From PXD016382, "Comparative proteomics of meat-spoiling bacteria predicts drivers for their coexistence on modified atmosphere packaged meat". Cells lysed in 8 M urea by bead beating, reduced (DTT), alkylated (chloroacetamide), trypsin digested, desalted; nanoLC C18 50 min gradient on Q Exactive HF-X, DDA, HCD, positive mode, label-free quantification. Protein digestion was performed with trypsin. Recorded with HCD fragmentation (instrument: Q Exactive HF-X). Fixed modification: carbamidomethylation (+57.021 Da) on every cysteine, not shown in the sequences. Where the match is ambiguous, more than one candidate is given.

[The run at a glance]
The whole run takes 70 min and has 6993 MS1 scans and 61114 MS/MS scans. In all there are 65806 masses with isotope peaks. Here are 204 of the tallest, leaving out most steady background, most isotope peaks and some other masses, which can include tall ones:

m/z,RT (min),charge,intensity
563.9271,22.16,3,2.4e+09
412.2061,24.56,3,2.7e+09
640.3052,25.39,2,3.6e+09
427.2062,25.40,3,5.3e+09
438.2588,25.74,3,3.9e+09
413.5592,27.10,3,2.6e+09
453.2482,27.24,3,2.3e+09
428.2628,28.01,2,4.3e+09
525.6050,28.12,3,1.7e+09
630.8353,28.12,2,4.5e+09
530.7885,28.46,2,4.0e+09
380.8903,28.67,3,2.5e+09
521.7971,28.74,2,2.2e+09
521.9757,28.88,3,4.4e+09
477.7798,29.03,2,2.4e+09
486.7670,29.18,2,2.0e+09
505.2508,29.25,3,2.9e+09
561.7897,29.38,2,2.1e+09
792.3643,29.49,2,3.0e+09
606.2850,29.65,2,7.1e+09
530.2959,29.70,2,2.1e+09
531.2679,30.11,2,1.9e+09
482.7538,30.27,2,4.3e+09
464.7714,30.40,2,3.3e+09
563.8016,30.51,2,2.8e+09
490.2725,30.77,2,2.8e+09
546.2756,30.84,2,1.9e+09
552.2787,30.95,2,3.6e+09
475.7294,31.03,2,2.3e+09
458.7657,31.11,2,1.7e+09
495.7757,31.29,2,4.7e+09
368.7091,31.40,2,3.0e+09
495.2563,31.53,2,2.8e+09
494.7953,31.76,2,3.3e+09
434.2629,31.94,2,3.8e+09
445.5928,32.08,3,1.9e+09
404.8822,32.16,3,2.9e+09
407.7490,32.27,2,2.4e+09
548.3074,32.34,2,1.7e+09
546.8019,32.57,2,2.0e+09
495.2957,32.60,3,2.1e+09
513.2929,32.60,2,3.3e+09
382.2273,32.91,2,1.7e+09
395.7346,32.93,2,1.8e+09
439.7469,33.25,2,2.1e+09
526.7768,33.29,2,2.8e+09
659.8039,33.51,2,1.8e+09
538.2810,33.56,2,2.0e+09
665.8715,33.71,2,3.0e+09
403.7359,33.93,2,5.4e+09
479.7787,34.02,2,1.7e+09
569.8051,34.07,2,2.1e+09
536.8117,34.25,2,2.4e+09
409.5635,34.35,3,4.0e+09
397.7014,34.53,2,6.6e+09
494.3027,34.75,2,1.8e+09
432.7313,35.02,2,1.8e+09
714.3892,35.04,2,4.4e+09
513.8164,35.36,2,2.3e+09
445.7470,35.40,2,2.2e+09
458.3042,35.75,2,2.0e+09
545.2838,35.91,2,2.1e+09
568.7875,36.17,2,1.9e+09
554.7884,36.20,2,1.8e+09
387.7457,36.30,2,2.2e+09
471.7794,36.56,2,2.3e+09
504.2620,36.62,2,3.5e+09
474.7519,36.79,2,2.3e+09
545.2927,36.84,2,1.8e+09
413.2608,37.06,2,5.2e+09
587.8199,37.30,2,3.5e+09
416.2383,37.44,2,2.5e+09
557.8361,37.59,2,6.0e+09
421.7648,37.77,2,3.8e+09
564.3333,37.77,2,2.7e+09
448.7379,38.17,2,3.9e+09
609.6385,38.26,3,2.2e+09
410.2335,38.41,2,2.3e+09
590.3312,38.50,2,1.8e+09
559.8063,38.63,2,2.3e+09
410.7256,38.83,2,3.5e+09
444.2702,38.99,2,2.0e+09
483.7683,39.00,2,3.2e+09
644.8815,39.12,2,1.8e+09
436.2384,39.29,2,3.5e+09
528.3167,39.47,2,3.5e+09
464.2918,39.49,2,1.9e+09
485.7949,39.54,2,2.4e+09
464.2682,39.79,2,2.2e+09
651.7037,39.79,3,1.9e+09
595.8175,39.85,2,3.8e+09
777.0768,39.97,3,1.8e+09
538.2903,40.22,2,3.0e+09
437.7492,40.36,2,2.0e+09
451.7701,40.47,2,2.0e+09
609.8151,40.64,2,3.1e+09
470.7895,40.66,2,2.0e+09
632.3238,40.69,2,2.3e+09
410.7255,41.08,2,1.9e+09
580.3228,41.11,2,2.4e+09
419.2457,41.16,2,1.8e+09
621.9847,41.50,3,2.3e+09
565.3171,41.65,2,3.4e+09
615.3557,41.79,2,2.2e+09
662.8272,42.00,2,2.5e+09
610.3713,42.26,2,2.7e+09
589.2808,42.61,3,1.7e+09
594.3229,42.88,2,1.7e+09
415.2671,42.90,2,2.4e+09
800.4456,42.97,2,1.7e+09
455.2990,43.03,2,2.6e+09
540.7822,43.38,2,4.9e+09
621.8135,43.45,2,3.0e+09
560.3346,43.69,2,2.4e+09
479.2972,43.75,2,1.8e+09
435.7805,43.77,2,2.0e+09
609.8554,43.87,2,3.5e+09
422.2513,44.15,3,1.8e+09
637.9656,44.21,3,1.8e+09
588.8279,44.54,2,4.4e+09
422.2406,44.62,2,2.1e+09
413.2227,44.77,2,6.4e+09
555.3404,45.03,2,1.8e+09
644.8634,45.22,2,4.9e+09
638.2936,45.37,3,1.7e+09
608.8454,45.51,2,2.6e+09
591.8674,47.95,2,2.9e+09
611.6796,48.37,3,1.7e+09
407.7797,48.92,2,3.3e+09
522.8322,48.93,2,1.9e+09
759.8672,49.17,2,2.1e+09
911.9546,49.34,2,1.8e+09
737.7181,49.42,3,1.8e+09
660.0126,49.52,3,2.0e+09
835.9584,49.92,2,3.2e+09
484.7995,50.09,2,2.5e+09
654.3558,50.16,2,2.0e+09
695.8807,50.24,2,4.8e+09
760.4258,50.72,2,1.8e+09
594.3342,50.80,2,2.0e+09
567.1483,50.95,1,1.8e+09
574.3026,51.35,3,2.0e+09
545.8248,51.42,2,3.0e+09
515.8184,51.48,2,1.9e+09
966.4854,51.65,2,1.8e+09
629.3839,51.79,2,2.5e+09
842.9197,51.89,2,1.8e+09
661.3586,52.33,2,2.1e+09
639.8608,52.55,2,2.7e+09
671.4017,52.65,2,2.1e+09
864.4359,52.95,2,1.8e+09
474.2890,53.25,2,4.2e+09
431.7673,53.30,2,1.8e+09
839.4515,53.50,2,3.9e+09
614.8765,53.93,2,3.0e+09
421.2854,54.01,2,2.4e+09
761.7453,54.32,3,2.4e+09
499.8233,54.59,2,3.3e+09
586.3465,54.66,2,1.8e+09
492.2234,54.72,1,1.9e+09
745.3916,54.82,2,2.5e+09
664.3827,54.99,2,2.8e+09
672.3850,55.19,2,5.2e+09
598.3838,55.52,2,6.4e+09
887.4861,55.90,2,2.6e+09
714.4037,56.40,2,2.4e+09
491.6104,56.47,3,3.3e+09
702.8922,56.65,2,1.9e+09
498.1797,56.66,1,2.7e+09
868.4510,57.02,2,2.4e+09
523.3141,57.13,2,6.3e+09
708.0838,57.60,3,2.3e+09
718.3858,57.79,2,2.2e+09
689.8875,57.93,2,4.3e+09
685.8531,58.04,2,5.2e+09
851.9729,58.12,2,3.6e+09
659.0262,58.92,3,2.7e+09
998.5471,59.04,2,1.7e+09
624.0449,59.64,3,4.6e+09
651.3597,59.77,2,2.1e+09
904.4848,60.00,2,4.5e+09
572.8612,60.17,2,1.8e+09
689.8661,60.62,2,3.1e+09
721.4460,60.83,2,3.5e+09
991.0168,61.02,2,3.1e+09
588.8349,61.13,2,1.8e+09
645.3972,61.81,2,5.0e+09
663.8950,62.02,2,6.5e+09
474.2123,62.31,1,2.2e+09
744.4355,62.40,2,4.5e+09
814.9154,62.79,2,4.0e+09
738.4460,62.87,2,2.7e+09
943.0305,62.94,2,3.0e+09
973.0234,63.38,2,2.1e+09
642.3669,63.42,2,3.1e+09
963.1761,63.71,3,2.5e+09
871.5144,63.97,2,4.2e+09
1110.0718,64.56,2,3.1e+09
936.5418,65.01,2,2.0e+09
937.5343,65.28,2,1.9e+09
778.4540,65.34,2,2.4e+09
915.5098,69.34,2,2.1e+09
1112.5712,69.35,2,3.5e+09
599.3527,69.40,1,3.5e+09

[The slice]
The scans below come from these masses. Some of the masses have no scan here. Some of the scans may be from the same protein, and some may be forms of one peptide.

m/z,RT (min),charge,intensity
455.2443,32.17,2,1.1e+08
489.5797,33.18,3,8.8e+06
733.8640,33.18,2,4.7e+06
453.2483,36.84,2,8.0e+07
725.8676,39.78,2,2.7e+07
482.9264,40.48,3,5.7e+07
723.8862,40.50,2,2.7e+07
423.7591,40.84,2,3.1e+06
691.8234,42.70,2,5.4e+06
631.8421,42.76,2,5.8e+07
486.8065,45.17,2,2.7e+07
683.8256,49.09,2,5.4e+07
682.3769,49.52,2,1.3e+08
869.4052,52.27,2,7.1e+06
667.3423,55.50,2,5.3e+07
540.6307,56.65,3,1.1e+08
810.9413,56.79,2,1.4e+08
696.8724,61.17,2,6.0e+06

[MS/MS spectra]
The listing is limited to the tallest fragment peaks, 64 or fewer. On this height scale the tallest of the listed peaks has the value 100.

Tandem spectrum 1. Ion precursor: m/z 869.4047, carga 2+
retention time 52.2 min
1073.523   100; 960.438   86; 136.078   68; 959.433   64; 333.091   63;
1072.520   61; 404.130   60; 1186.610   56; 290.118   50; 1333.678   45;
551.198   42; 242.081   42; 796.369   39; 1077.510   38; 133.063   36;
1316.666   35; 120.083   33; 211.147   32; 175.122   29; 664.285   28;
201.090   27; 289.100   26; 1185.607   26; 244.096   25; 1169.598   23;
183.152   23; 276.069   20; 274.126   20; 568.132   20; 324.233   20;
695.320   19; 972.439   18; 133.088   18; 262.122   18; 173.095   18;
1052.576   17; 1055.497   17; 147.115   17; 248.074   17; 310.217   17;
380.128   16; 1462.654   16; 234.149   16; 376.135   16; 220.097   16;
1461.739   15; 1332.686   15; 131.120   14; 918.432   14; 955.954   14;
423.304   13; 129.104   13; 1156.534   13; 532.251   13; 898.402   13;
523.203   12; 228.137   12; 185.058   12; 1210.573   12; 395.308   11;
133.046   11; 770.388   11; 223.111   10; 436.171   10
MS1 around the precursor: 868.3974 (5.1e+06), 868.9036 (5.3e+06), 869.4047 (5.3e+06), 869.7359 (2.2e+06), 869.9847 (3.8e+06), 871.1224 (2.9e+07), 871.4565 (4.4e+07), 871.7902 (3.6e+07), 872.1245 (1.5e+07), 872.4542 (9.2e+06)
Proposed sequence: DCGAFIIYTYQNDR isolated at M+2 [0.99]
Annotation:
120.083	imm. F
133.046	imm. C(cam)
136.078	imm. Y
175.122	y(1)
248.074	a(2)
276.069	b(2)
289.100	internal CGA
333.091	b(3)
376.135	a(4)
404.130	b(4)
436.171	internal CGAF
523.203	a(5)
532.251	y(4)
551.198	b(5)
664.285	b(6)
695.320	y(5)
796.369	y(6)
959.433	y(7)
960.438	y(7) 13C
1055.497	y(8)-NH3
1072.520	y(8)
1073.523	y(8) 13C
1185.607	y(9)
1186.610	y(9) 13C
1332.686	y(10)
1333.678	y(10) 13C

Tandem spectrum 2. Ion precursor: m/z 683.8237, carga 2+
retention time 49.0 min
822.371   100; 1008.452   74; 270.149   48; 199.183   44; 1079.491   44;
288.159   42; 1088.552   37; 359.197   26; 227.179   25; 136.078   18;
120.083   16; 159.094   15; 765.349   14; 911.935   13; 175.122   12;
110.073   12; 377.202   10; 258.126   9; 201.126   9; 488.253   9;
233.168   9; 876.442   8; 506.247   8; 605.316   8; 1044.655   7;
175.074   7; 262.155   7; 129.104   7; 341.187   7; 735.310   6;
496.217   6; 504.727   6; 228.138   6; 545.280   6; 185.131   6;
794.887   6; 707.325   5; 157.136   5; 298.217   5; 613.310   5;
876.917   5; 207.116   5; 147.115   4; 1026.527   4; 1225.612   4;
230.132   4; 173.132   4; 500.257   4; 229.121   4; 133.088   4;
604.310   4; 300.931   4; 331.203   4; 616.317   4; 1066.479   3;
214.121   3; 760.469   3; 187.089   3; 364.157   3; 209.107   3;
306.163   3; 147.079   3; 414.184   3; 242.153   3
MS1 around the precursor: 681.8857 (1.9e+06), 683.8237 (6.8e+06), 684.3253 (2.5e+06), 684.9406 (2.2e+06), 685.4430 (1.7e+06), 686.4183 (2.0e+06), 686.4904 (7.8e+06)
Proposed sequence: SSIAWGCVEAMR [0.99]
Annotation:
147.079	a(2)
157.136	internal IA-CO
159.094	imm. W
173.132	internal SI-CO
175.074	b(2)
175.122	y(1)
185.131	internal IA
201.126	internal SI
229.121	internal VE
230.132	internal AW-CO
258.126	internal AW
270.149	b(3)-H2O
288.159	b(3)
306.163	y(2)
331.203	a(4)
341.187	b(4)-H2O
359.197	b(4)
377.202	y(3)
496.217	y(8)-NH3 2+
504.727	y(8) 2+
506.247	y(4)
545.280	b(5)
605.316	y(5)
765.349	y(6)
822.371	y(7)
1008.452	y(8)
1079.491	y(9)
Likely co-fragmented peptide: LLAYYEAHPDFIQPESR, 3+, precursor 683.68. Ions: b(2) 227.179, y(2) 262.155, b(3) 298.217, y(4) 488.253, y(5) 616.317, y(9) 1088.552, y(10) 1225.612

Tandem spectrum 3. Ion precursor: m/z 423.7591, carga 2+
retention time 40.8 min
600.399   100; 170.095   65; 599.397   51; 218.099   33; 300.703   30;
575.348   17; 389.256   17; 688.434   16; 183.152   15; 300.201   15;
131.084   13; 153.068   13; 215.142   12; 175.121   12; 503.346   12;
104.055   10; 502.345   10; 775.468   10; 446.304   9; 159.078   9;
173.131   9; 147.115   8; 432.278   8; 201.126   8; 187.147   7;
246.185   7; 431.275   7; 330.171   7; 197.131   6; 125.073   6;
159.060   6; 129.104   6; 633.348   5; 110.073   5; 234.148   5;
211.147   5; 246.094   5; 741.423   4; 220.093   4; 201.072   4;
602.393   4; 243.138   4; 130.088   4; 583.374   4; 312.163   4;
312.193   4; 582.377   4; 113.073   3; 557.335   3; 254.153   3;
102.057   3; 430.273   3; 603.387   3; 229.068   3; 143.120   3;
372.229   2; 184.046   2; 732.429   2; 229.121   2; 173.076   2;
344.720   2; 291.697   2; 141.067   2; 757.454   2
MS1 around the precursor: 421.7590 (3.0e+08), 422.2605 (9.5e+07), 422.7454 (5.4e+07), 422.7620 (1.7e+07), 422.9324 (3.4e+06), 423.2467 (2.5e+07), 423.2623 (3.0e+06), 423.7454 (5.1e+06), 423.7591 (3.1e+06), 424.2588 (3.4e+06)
Proposed sequence: ASLESIVK [0.90]
Annotation:
102.057	imm. E
129.104	y(1)-H2O
130.088	y(1)-NH3
131.084	a(2)
141.067	b(2)-H2O
147.115	y(1)
159.078	b(2)
215.142	y(4)-NH3 2+
246.185	y(2)
254.153	b(3)-H2O
344.720	y(6) 2+
446.304	y(4)
557.335	y(5)-H2O
575.348	y(5)
688.434	y(6)
757.454	y(7)-H2O
775.468	y(7)

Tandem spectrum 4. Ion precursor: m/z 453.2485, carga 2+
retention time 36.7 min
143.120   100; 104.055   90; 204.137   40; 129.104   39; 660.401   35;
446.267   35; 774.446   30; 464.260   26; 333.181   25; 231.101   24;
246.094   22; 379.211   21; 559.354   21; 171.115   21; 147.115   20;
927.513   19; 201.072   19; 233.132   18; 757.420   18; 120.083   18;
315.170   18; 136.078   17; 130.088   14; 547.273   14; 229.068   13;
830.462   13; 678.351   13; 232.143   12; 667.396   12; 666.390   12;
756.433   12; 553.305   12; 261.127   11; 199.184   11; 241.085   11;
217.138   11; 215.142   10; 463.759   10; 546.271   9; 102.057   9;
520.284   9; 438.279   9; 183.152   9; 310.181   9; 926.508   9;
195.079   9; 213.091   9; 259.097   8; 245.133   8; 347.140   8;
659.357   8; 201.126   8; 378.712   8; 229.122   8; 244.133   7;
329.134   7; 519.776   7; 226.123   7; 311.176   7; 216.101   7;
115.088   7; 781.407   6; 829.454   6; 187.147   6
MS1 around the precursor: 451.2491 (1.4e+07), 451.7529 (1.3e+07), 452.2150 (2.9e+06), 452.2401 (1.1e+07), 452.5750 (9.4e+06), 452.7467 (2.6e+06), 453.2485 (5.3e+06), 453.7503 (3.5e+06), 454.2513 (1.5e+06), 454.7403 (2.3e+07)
Proposed sequence: MNTLLEGK [0.99]
Annotation:
102.057	imm. E
104.055	imm. M
129.104	y(1)-H2O
130.088	y(1)-NH3
147.115	y(1)
187.147	internal TL-CO
204.137	y(2)
215.142	internal TL
216.101	internal NT
229.068	b(2)-NH3
246.094	b(2)
315.170	y(3)-H2O
329.134	b(3)-H2O
333.181	y(3)
347.140	b(3)
379.211	y(7)-NH3 2+
446.267	y(4)
559.354	y(5)
660.401	y(6)
756.433	y(7)-H2O
757.420	y(7)-NH3
774.446	y(7)
Likely co-fragmented peptide: AVEEPYLDKYK, 3+, precursor 452.24. Ions: b(2) 171.115, y(2) 310.181, y(3) 438.279, y(4) 553.305, y(5) 666.390, y(6) 829.454, y(7) 926.508

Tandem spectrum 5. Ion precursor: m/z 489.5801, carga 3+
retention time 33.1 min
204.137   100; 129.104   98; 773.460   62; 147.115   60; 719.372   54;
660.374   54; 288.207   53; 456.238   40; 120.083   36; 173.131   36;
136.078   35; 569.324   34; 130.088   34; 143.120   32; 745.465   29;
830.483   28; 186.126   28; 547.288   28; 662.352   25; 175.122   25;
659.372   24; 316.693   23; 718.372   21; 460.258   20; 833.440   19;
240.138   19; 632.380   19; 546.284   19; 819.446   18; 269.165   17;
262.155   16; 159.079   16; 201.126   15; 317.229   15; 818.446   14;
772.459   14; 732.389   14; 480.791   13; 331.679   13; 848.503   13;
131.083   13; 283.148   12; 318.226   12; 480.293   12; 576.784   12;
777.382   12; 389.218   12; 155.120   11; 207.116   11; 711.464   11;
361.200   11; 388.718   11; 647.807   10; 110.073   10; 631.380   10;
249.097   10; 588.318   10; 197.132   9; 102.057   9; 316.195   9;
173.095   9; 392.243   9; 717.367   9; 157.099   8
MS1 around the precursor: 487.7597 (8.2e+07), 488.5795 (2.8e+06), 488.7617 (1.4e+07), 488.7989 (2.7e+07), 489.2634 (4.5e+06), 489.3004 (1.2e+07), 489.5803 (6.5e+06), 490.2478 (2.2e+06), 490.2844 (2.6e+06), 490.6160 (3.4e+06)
Proposed sequence: GGSIATM(ox)TYIGSHR [0.90]
Annotation:
110.073	imm. H
136.078	imm. Y
175.122	y(1)
456.238	y(4)
569.324	y(5)
576.784	y(10) 2+
732.389	y(6)
833.440	y(7)

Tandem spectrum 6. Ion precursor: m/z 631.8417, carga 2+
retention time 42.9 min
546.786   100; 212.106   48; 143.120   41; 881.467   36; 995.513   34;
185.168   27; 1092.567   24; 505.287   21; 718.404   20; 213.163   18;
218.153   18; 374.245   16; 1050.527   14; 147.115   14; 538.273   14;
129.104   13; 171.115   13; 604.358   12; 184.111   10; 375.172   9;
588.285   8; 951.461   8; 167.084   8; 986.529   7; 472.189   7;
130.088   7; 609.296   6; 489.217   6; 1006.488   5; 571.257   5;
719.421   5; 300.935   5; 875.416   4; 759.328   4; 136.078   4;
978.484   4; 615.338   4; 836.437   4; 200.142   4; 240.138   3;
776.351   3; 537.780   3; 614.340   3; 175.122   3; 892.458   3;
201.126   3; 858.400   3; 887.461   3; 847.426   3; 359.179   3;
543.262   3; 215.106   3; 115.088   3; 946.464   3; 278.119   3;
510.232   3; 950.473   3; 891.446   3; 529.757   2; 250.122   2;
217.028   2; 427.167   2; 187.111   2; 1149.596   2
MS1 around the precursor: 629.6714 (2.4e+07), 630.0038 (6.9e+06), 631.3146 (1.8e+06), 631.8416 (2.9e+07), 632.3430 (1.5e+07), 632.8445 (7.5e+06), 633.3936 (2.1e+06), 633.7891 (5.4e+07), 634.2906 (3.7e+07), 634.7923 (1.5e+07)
Proposed sequence: AVPNYNVMGVAK [0.99]
Annotation:
129.104	y(1)-H2O
130.088	y(1)-NH3
136.078	imm. Y
143.120	a(2)
147.115	y(1)
171.115	b(2)
184.111	internal PN-CO
200.142	y(2)-H2O
201.126	y(2)-NH3
212.106	internal PN
218.153	y(2)
250.122	internal NY-CO
278.119	internal NY
359.179	internal MGVA
374.245	y(4)
375.172	internal PNY
489.217	internal PNYN
505.287	y(5)
538.273	y(10)-NH3 2+
546.786	y(10) 2+
588.285	internal PNYNV
604.358	y(6)
718.404	y(7)
881.467	y(8)
946.464	b(9)
978.484	y(9)-NH3
995.513	y(9)
1092.567	y(10)
Likely co-fragmented peptide: IVVDNIVM(ox)SEK, 2+, precursor 631.84. Ions: b(2) 213.163, y(4) 510.232, y(5) 609.296, y(8) 951.461, y(9) 1050.527, y(10) 1149.596

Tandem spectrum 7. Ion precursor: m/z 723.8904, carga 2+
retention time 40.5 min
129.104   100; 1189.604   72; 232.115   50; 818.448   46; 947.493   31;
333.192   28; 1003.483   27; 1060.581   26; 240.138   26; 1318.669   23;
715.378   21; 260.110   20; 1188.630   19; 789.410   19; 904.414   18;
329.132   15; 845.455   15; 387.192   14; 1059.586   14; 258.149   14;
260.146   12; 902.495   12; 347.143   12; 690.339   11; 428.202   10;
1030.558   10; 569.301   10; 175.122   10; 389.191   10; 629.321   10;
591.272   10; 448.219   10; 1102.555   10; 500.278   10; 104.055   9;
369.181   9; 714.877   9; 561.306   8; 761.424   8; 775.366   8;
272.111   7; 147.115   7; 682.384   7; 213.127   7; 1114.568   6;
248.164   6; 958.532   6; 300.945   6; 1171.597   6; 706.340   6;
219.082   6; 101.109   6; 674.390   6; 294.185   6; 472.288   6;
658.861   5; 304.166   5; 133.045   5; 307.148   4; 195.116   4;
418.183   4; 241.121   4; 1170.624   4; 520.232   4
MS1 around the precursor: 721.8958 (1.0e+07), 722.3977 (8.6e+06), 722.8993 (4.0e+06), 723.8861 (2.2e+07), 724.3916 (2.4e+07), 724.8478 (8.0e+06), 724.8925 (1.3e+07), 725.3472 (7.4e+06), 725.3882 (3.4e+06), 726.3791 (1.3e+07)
Proposed sequence: KEELEGSLLDASR [0.90]
Annotation:
101.109	a(1)
175.122	y(1)
240.138	b(2)-H2O
241.121	b(2)-NH3
258.149	b(2)
333.192	y(3)
369.181	b(3)-H2O
387.192	b(3)
448.219	y(4)
500.278	b(4)
561.306	y(5)
629.321	b(5)
674.390	y(6)
714.877	prec-H2O 2+
715.378	prec-NH3 2+
761.424	y(7)
818.448	y(8)
947.493	y(9)
1060.581	y(10)
1114.568	b(10)
1171.597	y(11)-H2O
1318.669	y(12)
Likely co-fragmented peptide: MSAQQIVVADEEK, 2+, precursor 724.37. Ions: y(1) 147.115, b(2) 219.082, b(4) 418.183, y(4) 520.232, y(5) 591.272, y(6) 690.339, y(7) 789.410, y(8) 902.495, y(9) 1030.558

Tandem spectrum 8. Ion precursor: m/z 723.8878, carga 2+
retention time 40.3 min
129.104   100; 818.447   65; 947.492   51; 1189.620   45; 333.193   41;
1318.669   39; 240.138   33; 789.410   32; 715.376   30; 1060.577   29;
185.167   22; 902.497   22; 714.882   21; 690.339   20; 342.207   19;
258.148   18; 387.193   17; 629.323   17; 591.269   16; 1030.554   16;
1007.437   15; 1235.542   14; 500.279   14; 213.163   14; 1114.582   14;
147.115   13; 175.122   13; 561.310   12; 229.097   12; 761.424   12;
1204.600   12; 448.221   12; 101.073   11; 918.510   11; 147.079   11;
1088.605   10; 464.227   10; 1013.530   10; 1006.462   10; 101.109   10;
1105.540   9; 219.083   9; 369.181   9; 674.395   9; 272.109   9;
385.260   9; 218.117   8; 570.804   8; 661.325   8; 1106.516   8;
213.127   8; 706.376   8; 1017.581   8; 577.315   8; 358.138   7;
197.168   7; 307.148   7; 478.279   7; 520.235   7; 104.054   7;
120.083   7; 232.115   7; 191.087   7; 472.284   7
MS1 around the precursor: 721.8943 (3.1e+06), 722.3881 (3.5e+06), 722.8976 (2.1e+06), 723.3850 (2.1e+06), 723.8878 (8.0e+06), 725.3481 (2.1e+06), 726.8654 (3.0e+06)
The same precursor as scan 7 and at about the same time. The peaks in common include that scan's y(4), y(5), y(6), y(7), y(8), y(9), y(10) and y(12).
Proposed sequence: KEELEGSLLDASR [0.99]
Annotation:
101.109	a(1)
175.122	y(1)
240.138	b(2)-H2O
258.148	b(2)
333.193	y(3)
342.207	internal LLD
369.181	b(3)-H2O
387.193	b(3)
448.221	y(4)
472.284	a(4)
500.279	b(4)
561.310	y(5)
629.323	b(5)
674.395	y(6)
714.882	prec-H2O 2+
715.376	prec-NH3 2+
761.424	y(7)
818.447	y(8)
947.492	y(9)
1060.577	y(10)
1114.582	b(10)
1189.620	y(11)
1318.669	y(12)
Likely co-fragmented peptide: MSAQQIVVADEEK, 2+, precursor 724.37. Ions: y(1) 147.115, b(2) 219.083, y(4) 520.235, y(5) 591.269, y(6) 690.339, y(7) 789.410, y(8) 902.497, y(9) 1030.554

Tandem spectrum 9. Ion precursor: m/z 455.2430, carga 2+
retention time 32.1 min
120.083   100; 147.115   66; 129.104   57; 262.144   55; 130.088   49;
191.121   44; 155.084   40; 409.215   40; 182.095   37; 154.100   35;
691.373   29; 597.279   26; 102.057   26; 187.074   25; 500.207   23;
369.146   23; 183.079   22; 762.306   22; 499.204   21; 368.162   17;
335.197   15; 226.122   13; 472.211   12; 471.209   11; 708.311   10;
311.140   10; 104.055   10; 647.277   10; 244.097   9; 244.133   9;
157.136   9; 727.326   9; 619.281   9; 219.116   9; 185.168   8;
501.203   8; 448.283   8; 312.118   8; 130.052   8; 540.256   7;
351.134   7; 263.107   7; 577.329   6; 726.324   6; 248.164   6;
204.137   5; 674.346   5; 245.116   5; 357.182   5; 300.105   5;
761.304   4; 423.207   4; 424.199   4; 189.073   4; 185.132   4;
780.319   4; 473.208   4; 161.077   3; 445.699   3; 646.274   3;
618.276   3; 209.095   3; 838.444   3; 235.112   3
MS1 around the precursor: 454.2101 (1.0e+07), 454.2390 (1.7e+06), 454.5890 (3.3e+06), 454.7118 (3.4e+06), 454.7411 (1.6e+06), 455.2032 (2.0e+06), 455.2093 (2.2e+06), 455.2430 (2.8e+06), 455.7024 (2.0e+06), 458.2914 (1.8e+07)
Proposed sequence: AFNEISTK [0.99]
Annotation:
102.057	imm. E
120.083	imm. F
129.104	y(1)-H2O
130.088	y(1)-NH3
147.115	y(1)
191.121	a(2)
219.116	b(2)
248.164	y(2)
335.197	y(3)
357.182	internal NEI
448.283	y(4)
577.329	y(5)
674.346	y(6)-NH3
691.373	y(6)
838.444	y(7)

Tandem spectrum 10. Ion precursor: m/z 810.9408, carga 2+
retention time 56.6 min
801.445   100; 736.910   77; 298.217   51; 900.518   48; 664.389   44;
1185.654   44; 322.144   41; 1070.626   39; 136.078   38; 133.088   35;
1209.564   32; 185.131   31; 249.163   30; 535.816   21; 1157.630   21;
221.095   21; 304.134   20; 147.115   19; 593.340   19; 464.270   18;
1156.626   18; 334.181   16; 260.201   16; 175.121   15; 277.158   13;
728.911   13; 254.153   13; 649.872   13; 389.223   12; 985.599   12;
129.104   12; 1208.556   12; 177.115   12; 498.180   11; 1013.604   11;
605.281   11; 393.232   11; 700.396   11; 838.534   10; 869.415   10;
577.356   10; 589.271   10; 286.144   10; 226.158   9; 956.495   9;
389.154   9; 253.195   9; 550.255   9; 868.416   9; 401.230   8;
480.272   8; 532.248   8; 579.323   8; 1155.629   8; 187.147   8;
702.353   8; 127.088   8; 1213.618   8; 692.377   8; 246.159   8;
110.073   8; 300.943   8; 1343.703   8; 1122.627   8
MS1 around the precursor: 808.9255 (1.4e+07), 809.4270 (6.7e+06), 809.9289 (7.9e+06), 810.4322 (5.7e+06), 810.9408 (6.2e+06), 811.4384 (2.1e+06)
Proposed sequence: YGTIDGLVHSIAFAR isolated at M+1 [0.99]
Annotation:
110.073	imm. H
136.078	imm. Y
175.121	y(1)
185.131	internal IA
221.095	b(2)
246.159	y(2)
286.144	internal IDG
304.134	b(3)-H2O
322.144	b(3)
393.232	y(3)
401.230	y(7) 2+
464.270	y(4)
532.248	b(5)-H2O
535.816	y(10) 2+
550.255	b(5)
577.356	y(5)
589.271	b(6)-H2O
649.872	y(12) 2+
664.389	y(6)
700.396	y(13) 2+
702.353	b(7)-H2O
728.911	y(14) 2+
801.445	y(7)
900.518	y(8)
956.495	b(9)
1013.604	y(9)
1070.626	y(10)
1156.626	b(11)
1157.630	b(11) 13C
1185.654	y(11)

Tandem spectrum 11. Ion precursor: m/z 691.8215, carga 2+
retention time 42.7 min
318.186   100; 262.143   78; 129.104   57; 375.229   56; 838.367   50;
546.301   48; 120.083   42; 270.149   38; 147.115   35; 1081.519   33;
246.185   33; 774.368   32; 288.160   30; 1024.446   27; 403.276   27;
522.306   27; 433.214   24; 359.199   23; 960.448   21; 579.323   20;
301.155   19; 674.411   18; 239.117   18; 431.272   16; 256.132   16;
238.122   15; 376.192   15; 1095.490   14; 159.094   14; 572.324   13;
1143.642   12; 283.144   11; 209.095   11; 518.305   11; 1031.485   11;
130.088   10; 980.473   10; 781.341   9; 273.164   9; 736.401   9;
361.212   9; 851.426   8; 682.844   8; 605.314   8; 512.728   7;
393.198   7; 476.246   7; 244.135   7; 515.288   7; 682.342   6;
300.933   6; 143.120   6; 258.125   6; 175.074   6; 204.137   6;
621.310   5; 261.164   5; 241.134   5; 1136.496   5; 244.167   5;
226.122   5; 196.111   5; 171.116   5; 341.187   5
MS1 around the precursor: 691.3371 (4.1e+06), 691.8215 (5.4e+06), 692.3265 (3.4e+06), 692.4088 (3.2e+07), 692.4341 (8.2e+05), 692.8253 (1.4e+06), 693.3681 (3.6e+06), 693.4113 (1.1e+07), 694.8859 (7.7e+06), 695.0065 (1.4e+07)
Relative to scan 2, this peptide measures about 16.00 Da heavier. Recurring here: scan 2's b(2), b(3) and b(4). Shifted by that mass: scan 2's y(3) to 393.198, y(5) to 621.310, y(6) to 781.341, y(7) to 838.367, y(8) to 1024.446.
Proposed sequence: SSIAWGCVEAM(ox)R [0.99]
Annotation:
159.094	imm. W
175.074	b(2)
270.149	b(3)-H2O
288.160	b(3)
341.187	b(4)-H2O
359.199	b(4)
393.198	y(3)
512.728	y(8) 2+
621.310	y(5)
774.368	y(7)-CH4SO
781.341	y(6)
838.367	y(7)
960.448	y(8)-CH4SO
1024.446	y(8)
1031.485	y(9)-CH4SO
1095.490	y(9)

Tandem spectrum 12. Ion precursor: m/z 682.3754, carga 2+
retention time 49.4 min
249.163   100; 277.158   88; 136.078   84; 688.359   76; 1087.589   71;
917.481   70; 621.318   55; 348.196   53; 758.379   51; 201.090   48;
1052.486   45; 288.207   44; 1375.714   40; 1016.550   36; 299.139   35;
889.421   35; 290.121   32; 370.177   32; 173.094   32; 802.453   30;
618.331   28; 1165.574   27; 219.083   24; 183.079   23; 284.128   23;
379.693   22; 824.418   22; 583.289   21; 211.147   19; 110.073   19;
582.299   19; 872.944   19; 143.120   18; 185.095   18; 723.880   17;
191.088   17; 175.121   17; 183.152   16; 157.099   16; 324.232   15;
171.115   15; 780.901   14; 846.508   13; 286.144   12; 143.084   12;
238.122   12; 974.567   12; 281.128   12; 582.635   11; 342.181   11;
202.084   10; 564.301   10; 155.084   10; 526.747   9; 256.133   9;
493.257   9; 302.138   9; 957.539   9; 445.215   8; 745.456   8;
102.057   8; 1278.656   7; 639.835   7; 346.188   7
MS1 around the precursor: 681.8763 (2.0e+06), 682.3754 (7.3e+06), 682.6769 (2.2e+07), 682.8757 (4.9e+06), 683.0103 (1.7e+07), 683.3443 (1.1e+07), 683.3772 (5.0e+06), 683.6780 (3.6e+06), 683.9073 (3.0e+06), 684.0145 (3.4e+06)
Proposed sequence: YLAVDLASQDIR [0.99]
Annotation:
136.078	imm. Y
175.121	y(1)
249.163	a(2)
277.158	b(2)
286.144	internal AVD
288.207	y(2)
348.196	b(3)
618.331	y(5)
802.453	y(7)
917.481	y(8)
1016.550	y(9)
1087.589	y(10)
Likely co-fragmented peptide: EATPSNAPILYMHGAFGNR, 3+, precursor 682.68. Ions: b(2) 201.090, b(3) 302.138, y(3) 346.188, y(4) 493.257, y(5) 564.301, y(6) 621.318, y(7) 758.379, y(8) 889.421, y(9) 1052.486, y(10) 1165.574, y(11) 1278.656, y(12) 1375.714

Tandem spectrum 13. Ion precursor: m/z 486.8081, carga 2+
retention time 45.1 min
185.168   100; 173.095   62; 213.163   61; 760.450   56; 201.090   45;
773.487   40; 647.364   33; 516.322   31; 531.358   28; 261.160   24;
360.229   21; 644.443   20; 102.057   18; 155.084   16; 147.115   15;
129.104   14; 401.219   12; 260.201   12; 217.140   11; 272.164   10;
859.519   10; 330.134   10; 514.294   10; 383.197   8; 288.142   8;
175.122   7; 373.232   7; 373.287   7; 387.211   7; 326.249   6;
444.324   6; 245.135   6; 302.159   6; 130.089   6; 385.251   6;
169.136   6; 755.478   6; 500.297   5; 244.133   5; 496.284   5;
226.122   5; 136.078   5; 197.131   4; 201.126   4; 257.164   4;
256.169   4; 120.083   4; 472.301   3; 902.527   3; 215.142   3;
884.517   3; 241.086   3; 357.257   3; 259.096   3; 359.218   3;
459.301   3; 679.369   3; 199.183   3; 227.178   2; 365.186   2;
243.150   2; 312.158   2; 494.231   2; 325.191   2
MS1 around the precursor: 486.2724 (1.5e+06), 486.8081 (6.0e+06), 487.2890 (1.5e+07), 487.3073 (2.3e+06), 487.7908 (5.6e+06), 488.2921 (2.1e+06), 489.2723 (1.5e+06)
Proposed sequence: IVIMGVVNK [0.99]
Annotation:
129.104	y(1)-H2O
130.089	y(1)-NH3
147.115	y(1)
185.168	a(2)
213.163	b(2)
217.140	internal IM-CO
243.150	y(2)-H2O
244.133	y(2)-NH3
245.135	internal IM
256.169	internal GVV
261.160	y(2)
288.142	internal MGV
302.159	internal IMG
326.249	b(3)
360.229	y(3)
387.211	internal MGVV
459.301	y(4)
516.322	y(5)
647.364	y(6)
760.450	y(7)
859.519	y(8)
Likely co-fragmented peptide: AEEISALIK, 2+, precursor 487.29. Ions: b(2) 201.090, y(2) 260.201, b(3) 330.134, y(3) 373.287, y(4) 444.324, y(5) 531.358, y(6) 644.443, y(7) 773.487, y(8) 902.527

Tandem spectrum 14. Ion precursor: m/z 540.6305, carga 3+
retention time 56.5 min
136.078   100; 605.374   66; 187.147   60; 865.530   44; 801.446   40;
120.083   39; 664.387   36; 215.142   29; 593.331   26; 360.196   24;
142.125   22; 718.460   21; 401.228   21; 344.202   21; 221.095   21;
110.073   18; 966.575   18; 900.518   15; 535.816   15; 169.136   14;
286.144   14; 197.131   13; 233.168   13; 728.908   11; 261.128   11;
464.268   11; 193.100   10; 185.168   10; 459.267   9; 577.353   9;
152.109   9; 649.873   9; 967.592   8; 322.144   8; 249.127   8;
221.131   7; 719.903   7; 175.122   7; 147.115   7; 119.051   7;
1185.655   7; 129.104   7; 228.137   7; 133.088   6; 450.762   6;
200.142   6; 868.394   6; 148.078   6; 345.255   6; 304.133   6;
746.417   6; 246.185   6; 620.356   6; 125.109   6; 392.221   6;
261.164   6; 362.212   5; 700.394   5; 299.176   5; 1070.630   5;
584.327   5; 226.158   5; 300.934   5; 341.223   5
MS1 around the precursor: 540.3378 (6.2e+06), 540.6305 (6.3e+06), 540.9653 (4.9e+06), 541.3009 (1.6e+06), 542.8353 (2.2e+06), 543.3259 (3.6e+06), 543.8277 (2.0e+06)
Proposed sequence: YGTIDGLVHSIAFAR [0.99]
Annotation:
110.073	imm. H
120.083	imm. F
136.078	imm. Y
175.122	y(1)
193.100	a(2)
221.095	b(2)
286.144	internal IDG
304.133	b(3)-H2O
322.144	b(3)
392.221	y(7)-H2O 2+
401.228	y(7) 2+
450.762	y(8) 2+
464.268	y(4)
535.816	y(10) 2+
577.353	y(5)
584.327	y(11)-H2O 2+
593.331	y(11) 2+
649.873	y(12) 2+
664.387	y(6)
700.394	y(13) 2+
719.903	y(14)-H2O 2+
728.908	y(14) 2+
801.446	y(7)
900.518	y(8)
1070.630	y(10)
1185.655	y(11)
Likely co-fragmented peptide: LTFLPYVVK, 2+, precursor 540.34. Ions: y(1) 147.115, b(2) 215.142, y(2) 246.185, y(3) 345.255, b(3) 362.212, y(5) 605.374, y(6) 718.460, y(7) 865.530, y(8) 966.575

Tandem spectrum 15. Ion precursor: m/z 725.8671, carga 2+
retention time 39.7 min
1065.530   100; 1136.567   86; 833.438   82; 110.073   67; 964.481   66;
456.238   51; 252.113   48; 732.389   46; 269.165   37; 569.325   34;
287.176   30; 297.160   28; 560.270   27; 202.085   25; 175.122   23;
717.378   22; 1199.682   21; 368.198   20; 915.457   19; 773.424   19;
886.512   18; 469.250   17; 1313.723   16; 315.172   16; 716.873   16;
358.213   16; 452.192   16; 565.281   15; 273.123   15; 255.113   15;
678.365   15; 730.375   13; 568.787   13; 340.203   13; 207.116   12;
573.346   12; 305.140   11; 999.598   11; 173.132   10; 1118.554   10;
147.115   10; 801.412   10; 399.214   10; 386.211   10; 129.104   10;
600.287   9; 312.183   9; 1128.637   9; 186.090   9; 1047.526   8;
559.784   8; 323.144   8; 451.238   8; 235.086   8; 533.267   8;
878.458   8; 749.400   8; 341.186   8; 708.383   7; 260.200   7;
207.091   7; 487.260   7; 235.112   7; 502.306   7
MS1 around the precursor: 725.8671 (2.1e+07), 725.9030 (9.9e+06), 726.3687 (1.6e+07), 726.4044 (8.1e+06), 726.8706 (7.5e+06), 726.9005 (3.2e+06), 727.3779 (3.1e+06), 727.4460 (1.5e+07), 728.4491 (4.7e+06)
Relative to scan 5, this peptide measures about 16.00 Da lighter. The peaks in common include that scan's y(1), y(4), y(5), y(6) and y(7). Shifted by that mass, divided by the ion's charge: scan 5's y(10) 2+ to 568.787.
Proposed sequence: GGSIATMTYIGSHR [0.99]
Annotation:
110.073	imm. H
175.122	y(1)
202.085	b(3)
287.176	a(4)
297.160	b(4)-H2O
312.183	y(2)
315.172	b(4)
358.213	a(5)
368.198	b(5)-H2O
386.211	b(5)
399.214	y(3)
456.238	y(4)
469.250	b(6)-H2O
487.260	b(6)
533.267	y(9) 2+
559.784	y(10)-H2O 2+
560.270	y(10)-NH3 2+
568.787	y(10) 2+
569.325	y(5)
600.287	b(7)-H2O
732.389	y(6)
833.438	y(7)
964.481	y(8)
1047.526	y(9)-H2O
1065.530	y(9)
1118.554	y(10)-H2O
1136.567	y(10)
Likely co-fragmented peptide: HNAEILAEANQLK, 2+, precursor 725.90. Ions: y(1) 147.115, b(2) 252.113, y(2) 260.200, b(4) 452.192, y(4) 502.306, b(5) 565.281, y(5) 573.346, b(6) 678.365, b(7) 749.400, y(7) 773.424, y(8) 886.512, y(9) 999.598, y(10) 1128.637, y(11) 1199.682, y(12) 1313.723

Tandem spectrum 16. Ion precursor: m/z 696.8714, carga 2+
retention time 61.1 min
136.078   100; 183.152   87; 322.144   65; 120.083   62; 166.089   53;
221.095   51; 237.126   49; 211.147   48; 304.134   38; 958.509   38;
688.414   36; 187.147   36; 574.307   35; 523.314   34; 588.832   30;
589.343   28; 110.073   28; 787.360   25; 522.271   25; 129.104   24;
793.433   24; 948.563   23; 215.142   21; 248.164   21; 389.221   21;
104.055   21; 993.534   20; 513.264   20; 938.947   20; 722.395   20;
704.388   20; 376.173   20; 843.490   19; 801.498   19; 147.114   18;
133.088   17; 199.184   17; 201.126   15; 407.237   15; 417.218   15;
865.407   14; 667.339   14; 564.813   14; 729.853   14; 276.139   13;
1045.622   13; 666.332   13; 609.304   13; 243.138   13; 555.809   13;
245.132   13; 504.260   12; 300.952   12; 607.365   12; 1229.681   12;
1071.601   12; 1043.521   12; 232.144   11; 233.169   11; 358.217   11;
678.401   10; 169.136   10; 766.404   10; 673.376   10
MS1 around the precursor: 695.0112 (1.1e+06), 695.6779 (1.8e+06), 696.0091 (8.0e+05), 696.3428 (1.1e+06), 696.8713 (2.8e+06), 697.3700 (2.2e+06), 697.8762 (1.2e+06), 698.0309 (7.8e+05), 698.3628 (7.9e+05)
Against scan 14, this peptide measures about 227.14 Da lighter. Shared peaks include scan 14's b(2) and b(3). Shifted by that mass: scan 14's y(4) to 237.126 (y(2) here), y(7) to 574.307 (y(5) here), y(8) to 673.376 (y(6) here), y(10) to 843.490 (y(8) here), y(11) to 958.509 (y(9) here).
Proposed sequence: YGTIDGLVHSIAF [0.99]
Annotation:
110.073	imm. H
120.083	imm. F
136.078	imm. Y
166.089	y(1)
221.095	b(2)
237.126	y(2)
304.134	b(3)-H2O
322.144	b(3)
417.218	b(4)-H2O
513.264	b(10)-H2O 2+
522.271	b(10) 2+
574.307	y(5)
673.376	y(6)
843.490	y(8)
958.509	y(9)
1043.521	b(10)
1071.601	y(10)
1229.681	y(12)

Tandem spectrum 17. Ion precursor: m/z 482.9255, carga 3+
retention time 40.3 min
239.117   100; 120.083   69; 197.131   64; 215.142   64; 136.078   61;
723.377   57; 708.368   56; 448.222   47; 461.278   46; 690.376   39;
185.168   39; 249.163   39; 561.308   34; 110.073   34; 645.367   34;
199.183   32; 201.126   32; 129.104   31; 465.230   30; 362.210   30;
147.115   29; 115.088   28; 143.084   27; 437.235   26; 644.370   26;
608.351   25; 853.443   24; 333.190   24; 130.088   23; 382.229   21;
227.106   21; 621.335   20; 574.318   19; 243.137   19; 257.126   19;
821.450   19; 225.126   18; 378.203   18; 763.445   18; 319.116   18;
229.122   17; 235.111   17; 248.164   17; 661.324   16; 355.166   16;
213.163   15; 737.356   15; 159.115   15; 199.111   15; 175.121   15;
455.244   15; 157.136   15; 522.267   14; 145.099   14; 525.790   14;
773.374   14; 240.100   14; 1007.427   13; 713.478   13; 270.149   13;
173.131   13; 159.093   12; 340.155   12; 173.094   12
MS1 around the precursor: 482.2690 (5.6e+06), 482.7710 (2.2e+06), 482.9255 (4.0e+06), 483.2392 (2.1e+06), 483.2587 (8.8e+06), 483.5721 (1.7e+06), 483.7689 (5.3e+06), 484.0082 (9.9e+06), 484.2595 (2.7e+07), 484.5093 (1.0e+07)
Same neutral mass as scan 8, in a different charge state and at about the same time. The peaks in common include scan 8's y(1), y(3), y(4) and y(5).
Proposed sequence: KEELEGSLLDASR [0.90]
Annotation:
175.121	y(1)
333.190	y(3)
448.222	y(4)
522.267	y(10)-NH3 2+
561.308	y(5)
773.374	b(7)

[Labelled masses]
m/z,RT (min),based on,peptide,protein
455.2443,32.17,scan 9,AFNEISTK,fabI
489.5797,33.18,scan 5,GGSIATM(ox)TYIGSHR,fabI
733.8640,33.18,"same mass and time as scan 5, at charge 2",GGSIATM(ox)TYIGSHR,fabI
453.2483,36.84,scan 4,MNTLLEGK,fabI
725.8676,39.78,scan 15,GGSIATMTYIGSHR,fabI
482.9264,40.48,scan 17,KEELEGSLLDASR,fabI
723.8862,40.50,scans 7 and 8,KEELEGSLLDASR,fabI
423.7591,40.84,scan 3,ASLESIVK,fabI
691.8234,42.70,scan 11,SSIAWGCVEAM(ox)R,fabI
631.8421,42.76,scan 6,AVPNYNVMGVAK,fabI
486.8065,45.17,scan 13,IVIMGVVNK,fabI
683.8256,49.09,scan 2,SSIAWGCVEAMR,fabI
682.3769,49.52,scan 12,YLAVDLASQDIR,fabI
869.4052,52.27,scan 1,DCGAFIIYTYQNDR isolated at M+2,fabI
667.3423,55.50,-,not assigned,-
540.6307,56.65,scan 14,YGTIDGLVHSIAFAR,fabI
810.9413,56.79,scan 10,YGTIDGLVHSIAFAR isolated at M+1,fabI
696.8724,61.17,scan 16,YGTIDGLVHSIAF,fabI

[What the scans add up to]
- Scans 1, 2, 3, 4, 5, 6, 7, 8, 9, 10, 11, 12, 13, 14, 15, 16 and 17: 12 peptides of Enoyl-[acyl-carrier-protein] reductase [NADH] (fabI, A0A2R7ZUC7). These scans cover residues 1-8, 10-44, 73-108 and 136-181 of its 252 residues.